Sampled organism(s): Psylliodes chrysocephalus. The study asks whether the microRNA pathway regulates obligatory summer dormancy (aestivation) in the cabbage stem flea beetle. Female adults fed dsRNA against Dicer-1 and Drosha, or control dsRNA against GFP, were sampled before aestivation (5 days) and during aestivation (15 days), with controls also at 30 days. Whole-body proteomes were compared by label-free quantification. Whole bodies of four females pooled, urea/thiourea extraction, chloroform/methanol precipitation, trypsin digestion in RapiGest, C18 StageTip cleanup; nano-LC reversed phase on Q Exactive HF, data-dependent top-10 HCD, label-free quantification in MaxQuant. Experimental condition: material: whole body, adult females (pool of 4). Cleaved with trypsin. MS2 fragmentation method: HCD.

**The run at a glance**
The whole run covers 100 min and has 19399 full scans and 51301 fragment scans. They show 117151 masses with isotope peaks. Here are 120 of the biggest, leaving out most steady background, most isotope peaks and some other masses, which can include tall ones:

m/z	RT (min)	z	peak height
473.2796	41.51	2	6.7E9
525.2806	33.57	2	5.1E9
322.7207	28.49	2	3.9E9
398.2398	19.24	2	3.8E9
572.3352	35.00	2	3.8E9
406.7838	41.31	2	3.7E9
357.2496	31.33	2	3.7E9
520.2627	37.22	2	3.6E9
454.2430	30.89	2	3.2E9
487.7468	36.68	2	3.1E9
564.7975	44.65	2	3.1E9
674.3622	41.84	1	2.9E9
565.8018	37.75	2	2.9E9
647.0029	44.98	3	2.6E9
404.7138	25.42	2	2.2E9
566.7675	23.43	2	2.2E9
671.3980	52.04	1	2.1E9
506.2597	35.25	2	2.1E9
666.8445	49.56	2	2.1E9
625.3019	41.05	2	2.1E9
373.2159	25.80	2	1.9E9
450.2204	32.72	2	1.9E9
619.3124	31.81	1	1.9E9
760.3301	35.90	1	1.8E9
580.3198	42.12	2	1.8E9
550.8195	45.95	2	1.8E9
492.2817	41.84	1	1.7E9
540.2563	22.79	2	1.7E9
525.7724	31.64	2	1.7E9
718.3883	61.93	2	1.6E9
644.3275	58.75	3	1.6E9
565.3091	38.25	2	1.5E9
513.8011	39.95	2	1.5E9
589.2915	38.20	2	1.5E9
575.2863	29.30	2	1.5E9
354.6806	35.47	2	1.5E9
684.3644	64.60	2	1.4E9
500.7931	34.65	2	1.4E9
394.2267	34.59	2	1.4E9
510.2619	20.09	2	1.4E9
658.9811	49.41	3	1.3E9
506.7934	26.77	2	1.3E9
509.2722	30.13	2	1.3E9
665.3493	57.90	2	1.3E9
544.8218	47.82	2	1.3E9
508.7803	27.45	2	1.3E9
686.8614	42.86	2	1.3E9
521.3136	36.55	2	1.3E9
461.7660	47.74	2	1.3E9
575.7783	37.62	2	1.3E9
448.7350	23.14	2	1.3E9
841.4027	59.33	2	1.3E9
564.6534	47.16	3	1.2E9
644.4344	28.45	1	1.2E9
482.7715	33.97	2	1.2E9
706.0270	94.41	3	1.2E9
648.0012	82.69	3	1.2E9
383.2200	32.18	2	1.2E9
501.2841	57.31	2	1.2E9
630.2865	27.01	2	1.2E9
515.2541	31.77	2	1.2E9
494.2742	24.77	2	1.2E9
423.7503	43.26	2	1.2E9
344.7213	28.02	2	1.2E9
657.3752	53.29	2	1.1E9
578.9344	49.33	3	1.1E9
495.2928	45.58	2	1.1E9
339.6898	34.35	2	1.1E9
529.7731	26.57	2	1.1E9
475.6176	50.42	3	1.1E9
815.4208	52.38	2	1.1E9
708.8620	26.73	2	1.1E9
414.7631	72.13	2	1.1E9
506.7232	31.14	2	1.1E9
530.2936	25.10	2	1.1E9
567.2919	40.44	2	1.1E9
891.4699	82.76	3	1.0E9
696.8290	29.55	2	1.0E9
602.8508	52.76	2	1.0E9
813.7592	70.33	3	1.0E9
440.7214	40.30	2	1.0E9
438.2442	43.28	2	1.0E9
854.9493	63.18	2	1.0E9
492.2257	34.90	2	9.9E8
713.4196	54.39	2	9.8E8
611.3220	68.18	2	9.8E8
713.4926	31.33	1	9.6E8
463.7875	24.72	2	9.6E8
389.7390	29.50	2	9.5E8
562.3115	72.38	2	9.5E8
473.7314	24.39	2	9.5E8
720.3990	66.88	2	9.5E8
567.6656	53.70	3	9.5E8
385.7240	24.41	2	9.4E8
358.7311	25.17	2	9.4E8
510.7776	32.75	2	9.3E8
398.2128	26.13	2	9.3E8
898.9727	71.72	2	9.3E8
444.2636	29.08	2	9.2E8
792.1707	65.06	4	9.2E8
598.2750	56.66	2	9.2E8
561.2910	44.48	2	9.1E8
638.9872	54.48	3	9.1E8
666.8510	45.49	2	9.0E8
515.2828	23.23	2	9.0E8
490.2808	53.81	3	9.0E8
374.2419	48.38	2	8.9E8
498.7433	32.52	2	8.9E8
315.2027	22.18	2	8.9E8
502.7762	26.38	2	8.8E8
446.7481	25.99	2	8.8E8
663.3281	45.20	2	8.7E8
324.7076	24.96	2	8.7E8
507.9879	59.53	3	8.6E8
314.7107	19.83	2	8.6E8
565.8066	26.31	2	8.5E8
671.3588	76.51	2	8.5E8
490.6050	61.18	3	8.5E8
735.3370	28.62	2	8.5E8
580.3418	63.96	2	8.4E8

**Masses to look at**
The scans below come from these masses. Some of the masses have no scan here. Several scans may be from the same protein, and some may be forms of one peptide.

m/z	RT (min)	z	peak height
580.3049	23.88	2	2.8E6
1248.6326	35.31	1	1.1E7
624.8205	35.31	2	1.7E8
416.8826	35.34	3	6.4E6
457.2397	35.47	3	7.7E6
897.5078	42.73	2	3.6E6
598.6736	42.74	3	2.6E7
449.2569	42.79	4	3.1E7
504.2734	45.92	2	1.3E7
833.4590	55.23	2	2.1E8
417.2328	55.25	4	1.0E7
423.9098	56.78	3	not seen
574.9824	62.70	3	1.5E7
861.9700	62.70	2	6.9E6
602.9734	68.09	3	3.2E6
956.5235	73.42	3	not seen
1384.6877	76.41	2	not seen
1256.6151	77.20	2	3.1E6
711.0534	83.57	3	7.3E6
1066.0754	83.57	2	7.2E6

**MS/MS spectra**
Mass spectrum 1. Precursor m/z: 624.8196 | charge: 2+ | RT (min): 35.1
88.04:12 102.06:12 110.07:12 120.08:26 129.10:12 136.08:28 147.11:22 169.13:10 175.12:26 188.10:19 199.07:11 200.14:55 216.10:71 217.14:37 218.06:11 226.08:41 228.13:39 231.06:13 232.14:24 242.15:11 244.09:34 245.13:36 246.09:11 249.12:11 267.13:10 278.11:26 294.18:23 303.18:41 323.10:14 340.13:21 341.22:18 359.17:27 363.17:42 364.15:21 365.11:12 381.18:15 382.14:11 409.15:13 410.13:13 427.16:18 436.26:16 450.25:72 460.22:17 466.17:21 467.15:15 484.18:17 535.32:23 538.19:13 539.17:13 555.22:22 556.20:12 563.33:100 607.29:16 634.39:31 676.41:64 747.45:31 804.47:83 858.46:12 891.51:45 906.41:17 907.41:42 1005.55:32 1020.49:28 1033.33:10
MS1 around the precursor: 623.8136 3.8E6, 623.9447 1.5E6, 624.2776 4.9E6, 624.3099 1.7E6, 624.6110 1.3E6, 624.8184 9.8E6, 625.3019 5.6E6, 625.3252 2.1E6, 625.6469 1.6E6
Peak labels:
175.12: y1
232.14: y2
303.18: y3
450.25: y4
563.33: y5
676.41: y6
747.45: y7
804.47: y8
891.51: y9
1005.55: y10
244.09: b2
226.08: b2-H2O
340.13: b3-H2O
427.16: b4-H2O
484.18: b5-H2O
555.22: b6-H2O
556.20: b6-NH3
102.06: a1
216.10: a2
242.15: GAI internal
120.08: imm. F
Suggested sequence: ENNSGAILFAGR
Assignment confidence: very high, 99%
Protein: Serpin domain-containing protein (PSYICH_LOCUS5974, A0A9P0CSX8)

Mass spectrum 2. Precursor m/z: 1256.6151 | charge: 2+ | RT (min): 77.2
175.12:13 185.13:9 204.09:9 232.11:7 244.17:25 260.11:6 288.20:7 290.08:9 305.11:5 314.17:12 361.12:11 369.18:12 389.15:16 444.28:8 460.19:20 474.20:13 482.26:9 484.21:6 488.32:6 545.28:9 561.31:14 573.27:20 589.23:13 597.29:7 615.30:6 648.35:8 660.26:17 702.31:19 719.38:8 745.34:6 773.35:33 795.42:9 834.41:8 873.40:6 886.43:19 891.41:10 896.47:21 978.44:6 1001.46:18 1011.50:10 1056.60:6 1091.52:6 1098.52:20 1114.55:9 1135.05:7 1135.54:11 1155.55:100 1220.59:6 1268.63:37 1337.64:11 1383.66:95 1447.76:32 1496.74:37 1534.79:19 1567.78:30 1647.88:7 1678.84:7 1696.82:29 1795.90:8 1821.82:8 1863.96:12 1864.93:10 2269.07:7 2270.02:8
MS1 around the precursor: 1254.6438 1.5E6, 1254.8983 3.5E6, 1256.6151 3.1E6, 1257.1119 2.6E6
Peak labels:
244.17: y2
444.28: y4
1056.60: y10
1447.76: y13
1534.79: y14
1647.88: y15
1863.96: y17
978.44: b9
2269.07: b21
Suggested sequence: DTFEGVSELSPMYTGNVQISIPK
Assignment confidence: high, 90%
Protein: Serpin domain-containing protein (PSYICH_LOCUS5974, A0A9P0CSX8)

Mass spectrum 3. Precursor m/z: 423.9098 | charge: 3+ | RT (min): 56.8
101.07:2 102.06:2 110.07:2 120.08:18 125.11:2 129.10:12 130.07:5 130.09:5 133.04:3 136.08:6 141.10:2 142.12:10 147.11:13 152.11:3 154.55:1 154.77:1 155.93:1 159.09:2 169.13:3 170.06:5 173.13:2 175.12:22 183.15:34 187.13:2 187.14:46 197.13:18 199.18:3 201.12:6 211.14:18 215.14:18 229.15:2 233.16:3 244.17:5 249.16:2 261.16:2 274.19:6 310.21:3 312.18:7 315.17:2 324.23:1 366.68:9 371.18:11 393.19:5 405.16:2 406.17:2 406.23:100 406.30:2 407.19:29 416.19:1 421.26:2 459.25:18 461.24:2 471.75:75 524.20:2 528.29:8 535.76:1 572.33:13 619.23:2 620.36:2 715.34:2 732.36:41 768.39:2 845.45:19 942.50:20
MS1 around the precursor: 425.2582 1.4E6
Peak labels:
175.12: y1
312.18: y2
459.25: y3
572.33: y4
732.36: y5
366.68: y5++
845.45: y6
942.50: y7
471.75: y7++
528.29: y8++
215.14: b2
715.34: y5-NH3
197.13: b2-H2O
310.21: b3-H2O
187.14: a2
183.15: LP-CO internal
211.14: LP internal
233.16: IF-CO internal
261.16: IF internal
324.23: LPL internal
371.18: PLC(cam) internal
110.07: imm. H
120.08: imm. F
133.04: imm. C(cam)
Suggested sequence: LTLPLC(cam)IFHR
Assignment confidence: very high, 99%
Protein: Proton channel OtopLc (PSYICH_LOCUS4108, A0A9P0CM87)

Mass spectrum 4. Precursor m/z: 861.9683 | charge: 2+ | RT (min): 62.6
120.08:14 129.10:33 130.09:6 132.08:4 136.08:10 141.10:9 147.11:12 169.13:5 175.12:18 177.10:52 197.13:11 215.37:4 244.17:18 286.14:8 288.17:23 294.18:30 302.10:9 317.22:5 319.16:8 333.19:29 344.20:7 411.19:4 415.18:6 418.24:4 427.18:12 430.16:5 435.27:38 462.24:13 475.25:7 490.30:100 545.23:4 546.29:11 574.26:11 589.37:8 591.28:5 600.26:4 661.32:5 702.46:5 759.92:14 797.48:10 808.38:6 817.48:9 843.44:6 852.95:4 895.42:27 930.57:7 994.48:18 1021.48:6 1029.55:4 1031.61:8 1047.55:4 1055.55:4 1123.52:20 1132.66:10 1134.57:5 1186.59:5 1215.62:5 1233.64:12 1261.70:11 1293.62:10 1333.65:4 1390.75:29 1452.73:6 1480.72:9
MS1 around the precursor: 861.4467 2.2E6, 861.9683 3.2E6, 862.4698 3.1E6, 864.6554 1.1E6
Peak labels:
147.11: y1
294.18: y2
490.30: y4
589.37: y5
702.46: y6
817.48: y7
930.57: y8
1031.61: y9
1132.66: y10
1261.70: y11
1390.75: y12
759.92: y13++
333.19: b2
462.24: b3
591.28: b4
1021.48: b8
1134.57: b9
1233.64: b10
129.10: y1-H2O
130.09: y1-NH3
574.26: b4-NH3
1215.62: b10-H2O
177.10: a1
852.95: precursor-H2O++
169.13: VP-CO internal
197.13: VP internal
344.20: PVF internal
120.08: imm. F
Suggested sequence: (cam)-FKEETTIDLVPVFK
Assignment confidence: high, 85%
Protein: Serpin domain-containing protein (PSYICH_LOCUS5974, A0A9P0CSX8)

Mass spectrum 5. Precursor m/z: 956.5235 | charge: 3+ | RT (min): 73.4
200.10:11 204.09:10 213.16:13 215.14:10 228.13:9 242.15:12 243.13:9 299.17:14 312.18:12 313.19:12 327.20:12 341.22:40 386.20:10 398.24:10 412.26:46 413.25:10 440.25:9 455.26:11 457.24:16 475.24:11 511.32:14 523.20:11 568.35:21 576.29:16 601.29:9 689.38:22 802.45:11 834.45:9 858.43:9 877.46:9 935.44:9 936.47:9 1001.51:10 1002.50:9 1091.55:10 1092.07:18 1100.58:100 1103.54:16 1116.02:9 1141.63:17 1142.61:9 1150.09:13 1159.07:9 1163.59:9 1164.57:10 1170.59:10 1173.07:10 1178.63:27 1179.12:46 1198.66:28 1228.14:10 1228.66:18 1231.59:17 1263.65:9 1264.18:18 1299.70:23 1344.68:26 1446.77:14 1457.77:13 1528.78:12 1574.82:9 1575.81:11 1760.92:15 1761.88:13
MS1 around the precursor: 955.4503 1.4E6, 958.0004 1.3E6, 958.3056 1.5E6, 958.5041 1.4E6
Peak labels:
312.18: y2
475.24: y3
576.29: y4
689.38: y5
802.45: y6
1141.63: y9
1198.66: y10
1299.70: y11
1446.77: y12
1574.82: y13
1760.92: y15
1001.51: y17++
1100.58: y19++
1150.09: y20++
1178.63: y21++
1228.14: y22++
1263.65: y23++
213.16: b2
341.22: b3
412.26: b4
511.32: b5
568.35: b6
936.47: y16-NH3++
1091.55: y19-H2O++
1092.07: y19-NH3++
200.10: QA internal
215.14: TL internal
228.13: AVG internal
242.15: IQ internal
243.13: EL internal
299.17: QAV internal
313.19: IQA internal
327.20: AVGV internal
440.25: PTLQ internal
1575.81: y13 iso1
Suggested sequence: VIQAVGVPTLQGEQFTGPELILTYHR at M+1
Assignment confidence: very high, 99%
Protein: OTU domain-containing protein (PSYICH_LOCUS4095, A0A9P0CQM5)

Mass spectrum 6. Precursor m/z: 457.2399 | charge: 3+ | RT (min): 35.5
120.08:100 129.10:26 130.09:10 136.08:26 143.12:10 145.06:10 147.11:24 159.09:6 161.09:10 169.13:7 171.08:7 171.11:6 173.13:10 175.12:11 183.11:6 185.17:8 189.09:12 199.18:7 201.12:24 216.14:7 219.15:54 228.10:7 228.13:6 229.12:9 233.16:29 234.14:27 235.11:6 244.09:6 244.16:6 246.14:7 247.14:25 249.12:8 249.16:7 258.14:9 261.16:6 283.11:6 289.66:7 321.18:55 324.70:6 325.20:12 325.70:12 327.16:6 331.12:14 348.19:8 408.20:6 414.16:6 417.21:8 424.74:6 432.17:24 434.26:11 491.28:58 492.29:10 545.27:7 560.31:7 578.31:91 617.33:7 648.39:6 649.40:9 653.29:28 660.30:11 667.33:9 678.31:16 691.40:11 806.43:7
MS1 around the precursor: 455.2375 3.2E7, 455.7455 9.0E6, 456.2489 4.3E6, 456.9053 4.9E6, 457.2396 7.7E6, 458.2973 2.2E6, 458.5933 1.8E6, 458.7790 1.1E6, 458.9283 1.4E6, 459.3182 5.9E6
Peak labels:
147.11: y1
234.14: y2
321.18: y3
161.09: y3++
434.26: y4
491.28: y5
246.14: y5++
578.31: y6
289.66: y6++
691.40: y7
806.43: y8
247.14: b2
348.19: b3
678.31: b7
129.10: y1-H2O
130.09: y1-NH3
216.14: y2-H2O
560.31: y6-H2O
417.21: b4-H2O
545.27: b6-H2O
660.30: b7-H2O
219.15: a2
143.12: GI-CO internal
145.06: SG internal
171.08: TS-H2O internal
171.11: GI internal
173.13: LS-CO internal
183.11: LS-H2O internal
189.09: TS internal
201.12: LS internal
229.12: DL internal
244.09: GAD internal
249.12: FT internal
258.14: LSG internal
331.12: SGAD internal
120.08: imm. F
Suggested sequence: VFTSGADLSGISSK at M+1
Assignment confidence: very high, 99%
Protein: Serpin domain-containing protein (PSYICH_LOCUS5974, A0A9P0CSX8)

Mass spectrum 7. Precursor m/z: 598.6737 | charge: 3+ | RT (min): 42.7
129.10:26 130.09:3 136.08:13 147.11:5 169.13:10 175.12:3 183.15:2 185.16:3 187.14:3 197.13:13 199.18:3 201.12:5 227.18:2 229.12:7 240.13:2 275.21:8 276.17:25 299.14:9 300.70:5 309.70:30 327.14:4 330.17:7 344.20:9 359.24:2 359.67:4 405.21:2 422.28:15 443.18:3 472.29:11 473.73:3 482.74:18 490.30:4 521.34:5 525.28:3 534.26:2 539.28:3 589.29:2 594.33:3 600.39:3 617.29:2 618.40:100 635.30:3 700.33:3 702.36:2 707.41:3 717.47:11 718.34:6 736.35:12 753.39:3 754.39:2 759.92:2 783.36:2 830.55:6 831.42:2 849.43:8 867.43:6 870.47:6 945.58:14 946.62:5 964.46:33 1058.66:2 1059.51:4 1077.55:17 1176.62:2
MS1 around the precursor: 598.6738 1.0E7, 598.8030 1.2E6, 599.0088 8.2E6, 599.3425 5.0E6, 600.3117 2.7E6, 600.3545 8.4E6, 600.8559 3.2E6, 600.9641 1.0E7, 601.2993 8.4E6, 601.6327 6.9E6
Peak labels:
147.11: y1
275.21: y2
422.28: y3
521.34: y4
618.40: y5
309.70: y5++
717.47: y6
359.24: y6++
830.55: y7
945.58: y8
1058.66: y9
759.92: y13++
276.17: b2
405.21: b3
534.26: b4
635.30: b5
736.35: b6
849.43: b7
964.46: b8
482.74: b8++
1077.55: b9
539.28: b9++
1176.62: b10
129.10: y1-H2O
130.09: y1-NH3
617.29: b5-H2O
718.34: b6-H2O
359.67: b6-H2O++
473.73: b8-H2O++
169.13: VP-CO internal
197.13: VP internal
201.12: ID-CO internal
229.12: ID internal
330.17: TID internal
344.20: PVF internal
472.29: PVFK internal
Suggested sequence: FKEETTIDLVPVFKK
Assignment confidence: very high, 99%
Protein: Serpin domain-containing protein (PSYICH_LOCUS5974, A0A9P0CSX8)

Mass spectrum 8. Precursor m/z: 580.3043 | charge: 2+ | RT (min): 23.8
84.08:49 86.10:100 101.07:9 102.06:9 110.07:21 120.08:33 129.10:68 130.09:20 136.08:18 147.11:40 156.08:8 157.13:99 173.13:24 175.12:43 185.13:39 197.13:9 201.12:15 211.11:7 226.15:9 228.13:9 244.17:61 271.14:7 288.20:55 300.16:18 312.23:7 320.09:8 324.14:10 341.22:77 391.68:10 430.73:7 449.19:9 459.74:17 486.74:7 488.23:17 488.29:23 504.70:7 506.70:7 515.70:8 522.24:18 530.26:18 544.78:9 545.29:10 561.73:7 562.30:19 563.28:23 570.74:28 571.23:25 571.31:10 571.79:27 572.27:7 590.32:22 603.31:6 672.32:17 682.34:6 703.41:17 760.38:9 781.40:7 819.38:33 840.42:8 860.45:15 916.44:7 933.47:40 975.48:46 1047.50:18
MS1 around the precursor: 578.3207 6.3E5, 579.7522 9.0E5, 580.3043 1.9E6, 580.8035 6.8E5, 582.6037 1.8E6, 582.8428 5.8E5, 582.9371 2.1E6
Peak labels:
147.11: y1
244.17: y2
341.22: y3
603.31: y5
860.45: y7
430.73: y7++
975.48: y8
544.78: y9++
185.13: b2
300.16: b3
672.32: b6
819.38: b7
916.44: b8
129.10: y1-H2O
130.09: y1-NH3
226.15: y2-H2O
157.13: a2
571.79: precursor-NH3++
84.08: imm. K-NH3
86.10: imm. L/I
102.06: imm. E
120.08: imm. F
545.29: y9++ iso1
Suggested sequence: ALDEKDFPPK
Assignment confidence: very high, 99%
Protein: Uncharacterized protein (PSYICH_LOCUS7881, A0A9P0G9J8)

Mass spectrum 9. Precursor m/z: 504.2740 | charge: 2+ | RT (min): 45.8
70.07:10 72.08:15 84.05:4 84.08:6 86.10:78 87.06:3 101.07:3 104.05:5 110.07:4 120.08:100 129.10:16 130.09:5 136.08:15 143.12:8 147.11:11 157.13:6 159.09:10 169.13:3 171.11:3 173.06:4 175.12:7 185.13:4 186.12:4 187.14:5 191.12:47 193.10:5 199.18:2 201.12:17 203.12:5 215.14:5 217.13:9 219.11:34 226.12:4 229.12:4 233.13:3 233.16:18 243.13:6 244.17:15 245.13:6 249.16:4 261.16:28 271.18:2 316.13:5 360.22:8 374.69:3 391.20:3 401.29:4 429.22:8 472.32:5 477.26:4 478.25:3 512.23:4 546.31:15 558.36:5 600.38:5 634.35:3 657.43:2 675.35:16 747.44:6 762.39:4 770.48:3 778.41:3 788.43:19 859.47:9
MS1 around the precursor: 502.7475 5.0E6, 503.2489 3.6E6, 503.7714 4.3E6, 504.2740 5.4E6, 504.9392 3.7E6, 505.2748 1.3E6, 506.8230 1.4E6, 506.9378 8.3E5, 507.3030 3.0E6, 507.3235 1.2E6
Peak labels:
147.11: y1
261.16: y2
360.22: y3
546.31: y4
675.35: y5
788.43: y6
859.47: y7
219.11: b2
129.10: y1-H2O
130.09: y1-NH3
191.12: a2
157.13: AI-CO internal
185.13: AI internal
316.13: EW internal
429.22: IEW internal
72.08: imm. V
84.05: imm. E-H2O
84.08: imm. K-NH3
86.10: imm. L/I
87.06: imm. N
120.08: imm. F
159.09: imm. W
Suggested sequence: FAIEWVNK at M+1
Assignment confidence: very high, 99%
Protein: Carboxylic ester hydrolase (PSYICH_LOCUS13984, A0A9P0D9K3)

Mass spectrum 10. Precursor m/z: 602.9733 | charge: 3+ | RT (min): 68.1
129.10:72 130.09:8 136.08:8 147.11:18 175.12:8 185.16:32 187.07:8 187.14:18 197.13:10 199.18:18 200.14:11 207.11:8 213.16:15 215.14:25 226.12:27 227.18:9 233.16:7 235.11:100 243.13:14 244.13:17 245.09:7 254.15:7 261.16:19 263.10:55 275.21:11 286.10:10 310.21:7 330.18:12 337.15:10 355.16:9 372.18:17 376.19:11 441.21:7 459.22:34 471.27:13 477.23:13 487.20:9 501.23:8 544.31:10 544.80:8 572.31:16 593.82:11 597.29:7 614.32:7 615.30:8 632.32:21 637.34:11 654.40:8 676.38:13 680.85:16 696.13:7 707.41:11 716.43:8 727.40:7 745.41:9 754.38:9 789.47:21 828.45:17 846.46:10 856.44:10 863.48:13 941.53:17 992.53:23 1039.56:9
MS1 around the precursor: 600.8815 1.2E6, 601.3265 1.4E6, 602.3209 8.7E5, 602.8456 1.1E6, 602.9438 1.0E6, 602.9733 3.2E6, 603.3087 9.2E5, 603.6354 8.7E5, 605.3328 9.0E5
Peak labels:
147.11: y1
275.21: y2
707.41: y6
1039.56: y9
593.82: y10++
637.34: y11++
680.85: y12++
754.38: y13++
187.07: b2
129.10: y1-H2O
130.09: y1-NH3
Suggested sequence: EGIFSSFGFQGFIDKK
Assignment confidence: high, 90%
Protein: Carboxylic ester hydrolase (PSYICH_LOCUS13984, A0A9P0D9K3)

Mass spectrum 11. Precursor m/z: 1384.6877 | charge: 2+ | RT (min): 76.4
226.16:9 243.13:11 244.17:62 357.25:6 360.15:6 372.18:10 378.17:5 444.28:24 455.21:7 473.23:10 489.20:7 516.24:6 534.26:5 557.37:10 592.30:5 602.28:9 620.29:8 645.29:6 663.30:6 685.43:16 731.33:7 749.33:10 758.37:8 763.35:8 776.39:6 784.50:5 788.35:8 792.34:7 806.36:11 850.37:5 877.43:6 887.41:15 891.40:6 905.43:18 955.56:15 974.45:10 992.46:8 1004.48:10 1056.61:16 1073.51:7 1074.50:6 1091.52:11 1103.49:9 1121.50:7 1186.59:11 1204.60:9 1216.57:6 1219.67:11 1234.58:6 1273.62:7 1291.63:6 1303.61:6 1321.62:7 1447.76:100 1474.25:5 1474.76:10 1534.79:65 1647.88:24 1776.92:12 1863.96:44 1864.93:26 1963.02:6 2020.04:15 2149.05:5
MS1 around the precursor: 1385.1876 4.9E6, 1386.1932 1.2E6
Peak labels: no ion series assigned
Suggested sequence: no peptide assigned

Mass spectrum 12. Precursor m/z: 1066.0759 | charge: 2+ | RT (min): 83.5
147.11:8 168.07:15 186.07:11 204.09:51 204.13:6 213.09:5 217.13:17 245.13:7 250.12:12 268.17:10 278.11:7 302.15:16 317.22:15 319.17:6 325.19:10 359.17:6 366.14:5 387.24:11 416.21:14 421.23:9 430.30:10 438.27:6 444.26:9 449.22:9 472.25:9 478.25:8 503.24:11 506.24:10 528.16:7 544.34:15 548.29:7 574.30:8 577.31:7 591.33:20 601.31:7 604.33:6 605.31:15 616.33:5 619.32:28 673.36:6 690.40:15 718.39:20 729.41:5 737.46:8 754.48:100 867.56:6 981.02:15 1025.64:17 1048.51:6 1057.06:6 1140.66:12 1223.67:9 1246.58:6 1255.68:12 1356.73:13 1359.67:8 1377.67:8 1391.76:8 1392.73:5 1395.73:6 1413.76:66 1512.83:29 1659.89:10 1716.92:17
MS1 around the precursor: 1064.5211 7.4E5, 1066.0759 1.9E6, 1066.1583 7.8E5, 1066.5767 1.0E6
Peak labels:
147.11: y1
317.22: y3
430.30: y4
544.34: y5
754.48: y7
867.56: y8
1025.64: y10
1140.66: y11
1255.68: y12
1356.73: y13
1413.76: y14
1512.83: y15
1659.89: y16
1716.92: y17
981.02: y19++
268.17: b3
472.25: b5
619.32: b6
718.39: b7
1377.67: b14
737.46: y7-NH3
601.31: b6-H2O
1246.58: b13-H2O
1359.67: b14-H2O
444.26: a5
591.33: a6
690.40: a7
1057.06: precursor-H2O++
217.13: PF-CO internal
245.13: PF internal
302.15: GPF internal
325.19: PLN internal
359.17: GPFG internal
438.27: IPLN internal
449.22: PFGF internal
548.29: PFGFV internal
605.31: PFGFVG internal
Suggested sequence: LGPFGFVGTDDGTIPLNLGLK
Assignment confidence: very high, 99%
Protein: Carboxylic ester hydrolase (PSYICH_LOCUS13984, A0A9P0D9K3)

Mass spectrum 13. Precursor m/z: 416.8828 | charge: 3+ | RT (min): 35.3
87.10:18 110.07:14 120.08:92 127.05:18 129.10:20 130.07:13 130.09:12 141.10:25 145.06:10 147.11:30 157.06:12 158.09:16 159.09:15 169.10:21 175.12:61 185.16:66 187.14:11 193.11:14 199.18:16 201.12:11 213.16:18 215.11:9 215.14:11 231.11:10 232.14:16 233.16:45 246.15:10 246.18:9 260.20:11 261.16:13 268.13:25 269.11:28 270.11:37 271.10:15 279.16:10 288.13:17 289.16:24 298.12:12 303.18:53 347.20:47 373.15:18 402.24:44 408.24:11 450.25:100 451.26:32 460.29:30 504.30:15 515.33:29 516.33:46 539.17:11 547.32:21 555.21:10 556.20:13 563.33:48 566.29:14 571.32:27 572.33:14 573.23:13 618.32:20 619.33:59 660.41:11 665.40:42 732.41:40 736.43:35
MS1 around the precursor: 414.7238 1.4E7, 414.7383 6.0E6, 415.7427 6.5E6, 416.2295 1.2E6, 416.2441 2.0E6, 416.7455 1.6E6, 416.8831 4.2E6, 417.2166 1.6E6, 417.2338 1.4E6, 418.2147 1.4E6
Same neutral mass as scan 1, at another charge and at about the same time. Shared peaks include scan 1's y1, y2, y3, y4 and y5.
Peak labels:
175.12: y1
232.14: y2
303.18: y3
450.25: y4
563.33: y5
573.23: b6
158.09: y1-NH3
215.11: y2-NH3
555.21: b6-H2O
556.20: b6-NH3
120.08: imm. F
Suggested sequence: ENNSGAILFAGR
Assignment confidence: very high, 99%
Protein: Serpin domain-containing protein (PSYICH_LOCUS5974, A0A9P0CSX8)

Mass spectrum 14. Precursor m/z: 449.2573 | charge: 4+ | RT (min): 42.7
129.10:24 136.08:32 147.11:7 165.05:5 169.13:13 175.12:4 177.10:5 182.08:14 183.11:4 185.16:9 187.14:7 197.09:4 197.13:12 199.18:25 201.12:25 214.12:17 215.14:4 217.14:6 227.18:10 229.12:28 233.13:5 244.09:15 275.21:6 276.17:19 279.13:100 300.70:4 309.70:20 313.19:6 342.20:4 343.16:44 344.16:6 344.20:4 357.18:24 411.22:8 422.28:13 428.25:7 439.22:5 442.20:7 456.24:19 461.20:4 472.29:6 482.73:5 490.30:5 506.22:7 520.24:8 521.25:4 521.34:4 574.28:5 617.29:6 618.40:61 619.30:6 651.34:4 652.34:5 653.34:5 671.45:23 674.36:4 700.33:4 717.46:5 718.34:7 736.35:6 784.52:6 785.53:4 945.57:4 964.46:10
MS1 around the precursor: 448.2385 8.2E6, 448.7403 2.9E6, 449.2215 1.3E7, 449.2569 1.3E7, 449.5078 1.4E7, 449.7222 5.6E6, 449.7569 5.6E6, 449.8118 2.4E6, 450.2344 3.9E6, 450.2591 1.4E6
Same neutral mass as scan 7, at another charge and at about the same time. Recurring here: that scan's y1, y2, y3, y4, y5, y5++, y6 and y8.
Peak labels:
147.11: y1
275.21: y2
422.28: y3
521.34: y4
618.40: y5
309.70: y5++
717.46: y6
945.57: y8
276.17: b2
736.35: b6
964.46: b8
482.73: b8++
129.10: y1-H2O
617.29: b5-H2O
718.34: b6-H2O
342.20: IDL internal
344.20: PVF internal
472.29: PVFK internal
Suggested sequence: FKEETTIDLVPVFKK
Assignment confidence: very high, 99%
Protein: Serpin domain-containing protein (PSYICH_LOCUS5974, A0A9P0CSX8)

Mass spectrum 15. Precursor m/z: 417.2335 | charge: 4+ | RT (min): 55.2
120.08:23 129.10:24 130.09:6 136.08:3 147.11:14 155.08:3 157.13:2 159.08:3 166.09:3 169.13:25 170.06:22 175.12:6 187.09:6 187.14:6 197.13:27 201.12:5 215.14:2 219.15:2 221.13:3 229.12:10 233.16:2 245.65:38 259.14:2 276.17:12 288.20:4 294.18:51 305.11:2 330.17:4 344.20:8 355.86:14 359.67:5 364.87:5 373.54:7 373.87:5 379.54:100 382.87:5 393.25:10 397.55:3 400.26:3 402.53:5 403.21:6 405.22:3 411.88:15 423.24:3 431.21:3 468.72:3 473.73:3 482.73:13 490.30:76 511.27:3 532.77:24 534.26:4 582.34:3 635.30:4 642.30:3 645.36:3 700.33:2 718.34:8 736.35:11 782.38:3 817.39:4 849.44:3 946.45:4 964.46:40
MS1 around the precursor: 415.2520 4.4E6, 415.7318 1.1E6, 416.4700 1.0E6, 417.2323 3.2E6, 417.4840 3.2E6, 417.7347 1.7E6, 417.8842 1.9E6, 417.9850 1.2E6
Compared with scan 4, the neutral mass is about 57.02 Da lighter. Recurring here: scan 4's y1, y2 and y4. Shifted by that mass: that scan's b2 to 276.17, b3 to 405.22, b4 to 534.26, b8 to 964.46.
Peak labels:
147.11: y1
294.18: y2
393.25: y3
197.13: y3++
490.30: y4
245.65: y4++
276.17: b2
405.22: b3
534.26: b4
635.30: b5
736.35: b6
849.44: b7
964.46: b8
482.73: b8++
129.10: y1-H2O
130.09: y1-NH3
259.14: b2-NH3
718.34: b6-H2O
359.67: b6-H2O++
946.45: b8-H2O
473.73: b8-H2O++
187.14: TI-CO internal
201.12: ID-CO internal
215.14: TI internal
229.12: ID internal
330.17: TID internal
344.20: PVF internal
431.21: TTID internal
120.08: imm. F
Suggested sequence: FKEETTIDLVPVFK
Assignment confidence: very high, 99%
Protein: Serpin domain-containing protein (PSYICH_LOCUS5974, A0A9P0CSX8)

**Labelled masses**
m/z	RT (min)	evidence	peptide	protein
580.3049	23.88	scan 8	ALDEKDFPPK	Uncharacterized protein (A0A9P0G9J8)
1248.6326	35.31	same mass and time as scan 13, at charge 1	ENNSGAILFAGR	Serpin domain-containing protein (A0A9P0CSX8)
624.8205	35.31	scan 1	ENNSGAILFAGR	Serpin domain-containing protein (A0A9P0CSX8)
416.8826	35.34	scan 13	ENNSGAILFAGR	Serpin domain-containing protein (A0A9P0CSX8)
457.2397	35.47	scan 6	VFTSGADLSGISSK at M+1	Serpin domain-containing protein (A0A9P0CSX8)
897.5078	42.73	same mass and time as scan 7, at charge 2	FKEETTIDLVPVFKK	Serpin domain-containing protein (A0A9P0CSX8)
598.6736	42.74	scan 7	FKEETTIDLVPVFKK	Serpin domain-containing protein (A0A9P0CSX8)
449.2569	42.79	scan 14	FKEETTIDLVPVFKK	Serpin domain-containing protein (A0A9P0CSX8)
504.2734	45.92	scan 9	FAIEWVNK at M+1	Carboxylic ester hydrolase (A0A9P0D9K3)
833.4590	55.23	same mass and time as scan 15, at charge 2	FKEETTIDLVPVFK	Serpin domain-containing protein (A0A9P0CSX8)
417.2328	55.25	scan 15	FKEETTIDLVPVFK	Serpin domain-containing protein (A0A9P0CSX8)
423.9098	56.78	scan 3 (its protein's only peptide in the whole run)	LTLPLC(cam)IFHR	Proton channel OtopLc (A0A9P0CM87) (rests on one peptide)
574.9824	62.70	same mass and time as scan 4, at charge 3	(cam)-FKEETTIDLVPVFK	Serpin domain-containing protein (A0A9P0CSX8)
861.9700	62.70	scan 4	(cam)-FKEETTIDLVPVFK	Serpin domain-containing protein (A0A9P0CSX8)
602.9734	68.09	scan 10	EGIFSSFGFQGFIDKK	Carboxylic ester hydrolase (A0A9P0D9K3)
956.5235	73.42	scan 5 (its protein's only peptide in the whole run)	VIQAVGVPTLQGEQFTGPELILTYHR at M+1	OTU domain-containing protein (A0A9P0CQM5) (rests on one peptide)
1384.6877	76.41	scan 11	unassigned	-
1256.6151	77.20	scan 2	DTFEGVSELSPMYTGNVQISIPK	Serpin domain-containing protein (A0A9P0CSX8)
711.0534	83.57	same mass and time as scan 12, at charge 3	LGPFGFVGTDDGTIPLNLGLK	Carboxylic ester hydrolase (A0A9P0D9K3)
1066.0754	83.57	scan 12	LGPFGFVGTDDGTIPLNLGLK	Carboxylic ester hydrolase (A0A9P0D9K3)

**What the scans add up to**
- Scans 1, 2, 4, 6, 7, 13, 14 and 15: 5 peptides of Serpin domain-containing protein (PSYICH_LOCUS5974, A0A9P0CSX8). These scans cover residues 264-301, 307-320 and 375-386 of its 389 residues.
- Scans 9, 10 and 12: 3 peptides of Carboxylic ester hydrolase (PSYICH_LOCUS13984, A0A9P0D9K3). These scans cover residues 160-180, 184-191 and 298-313 of its 543 residues.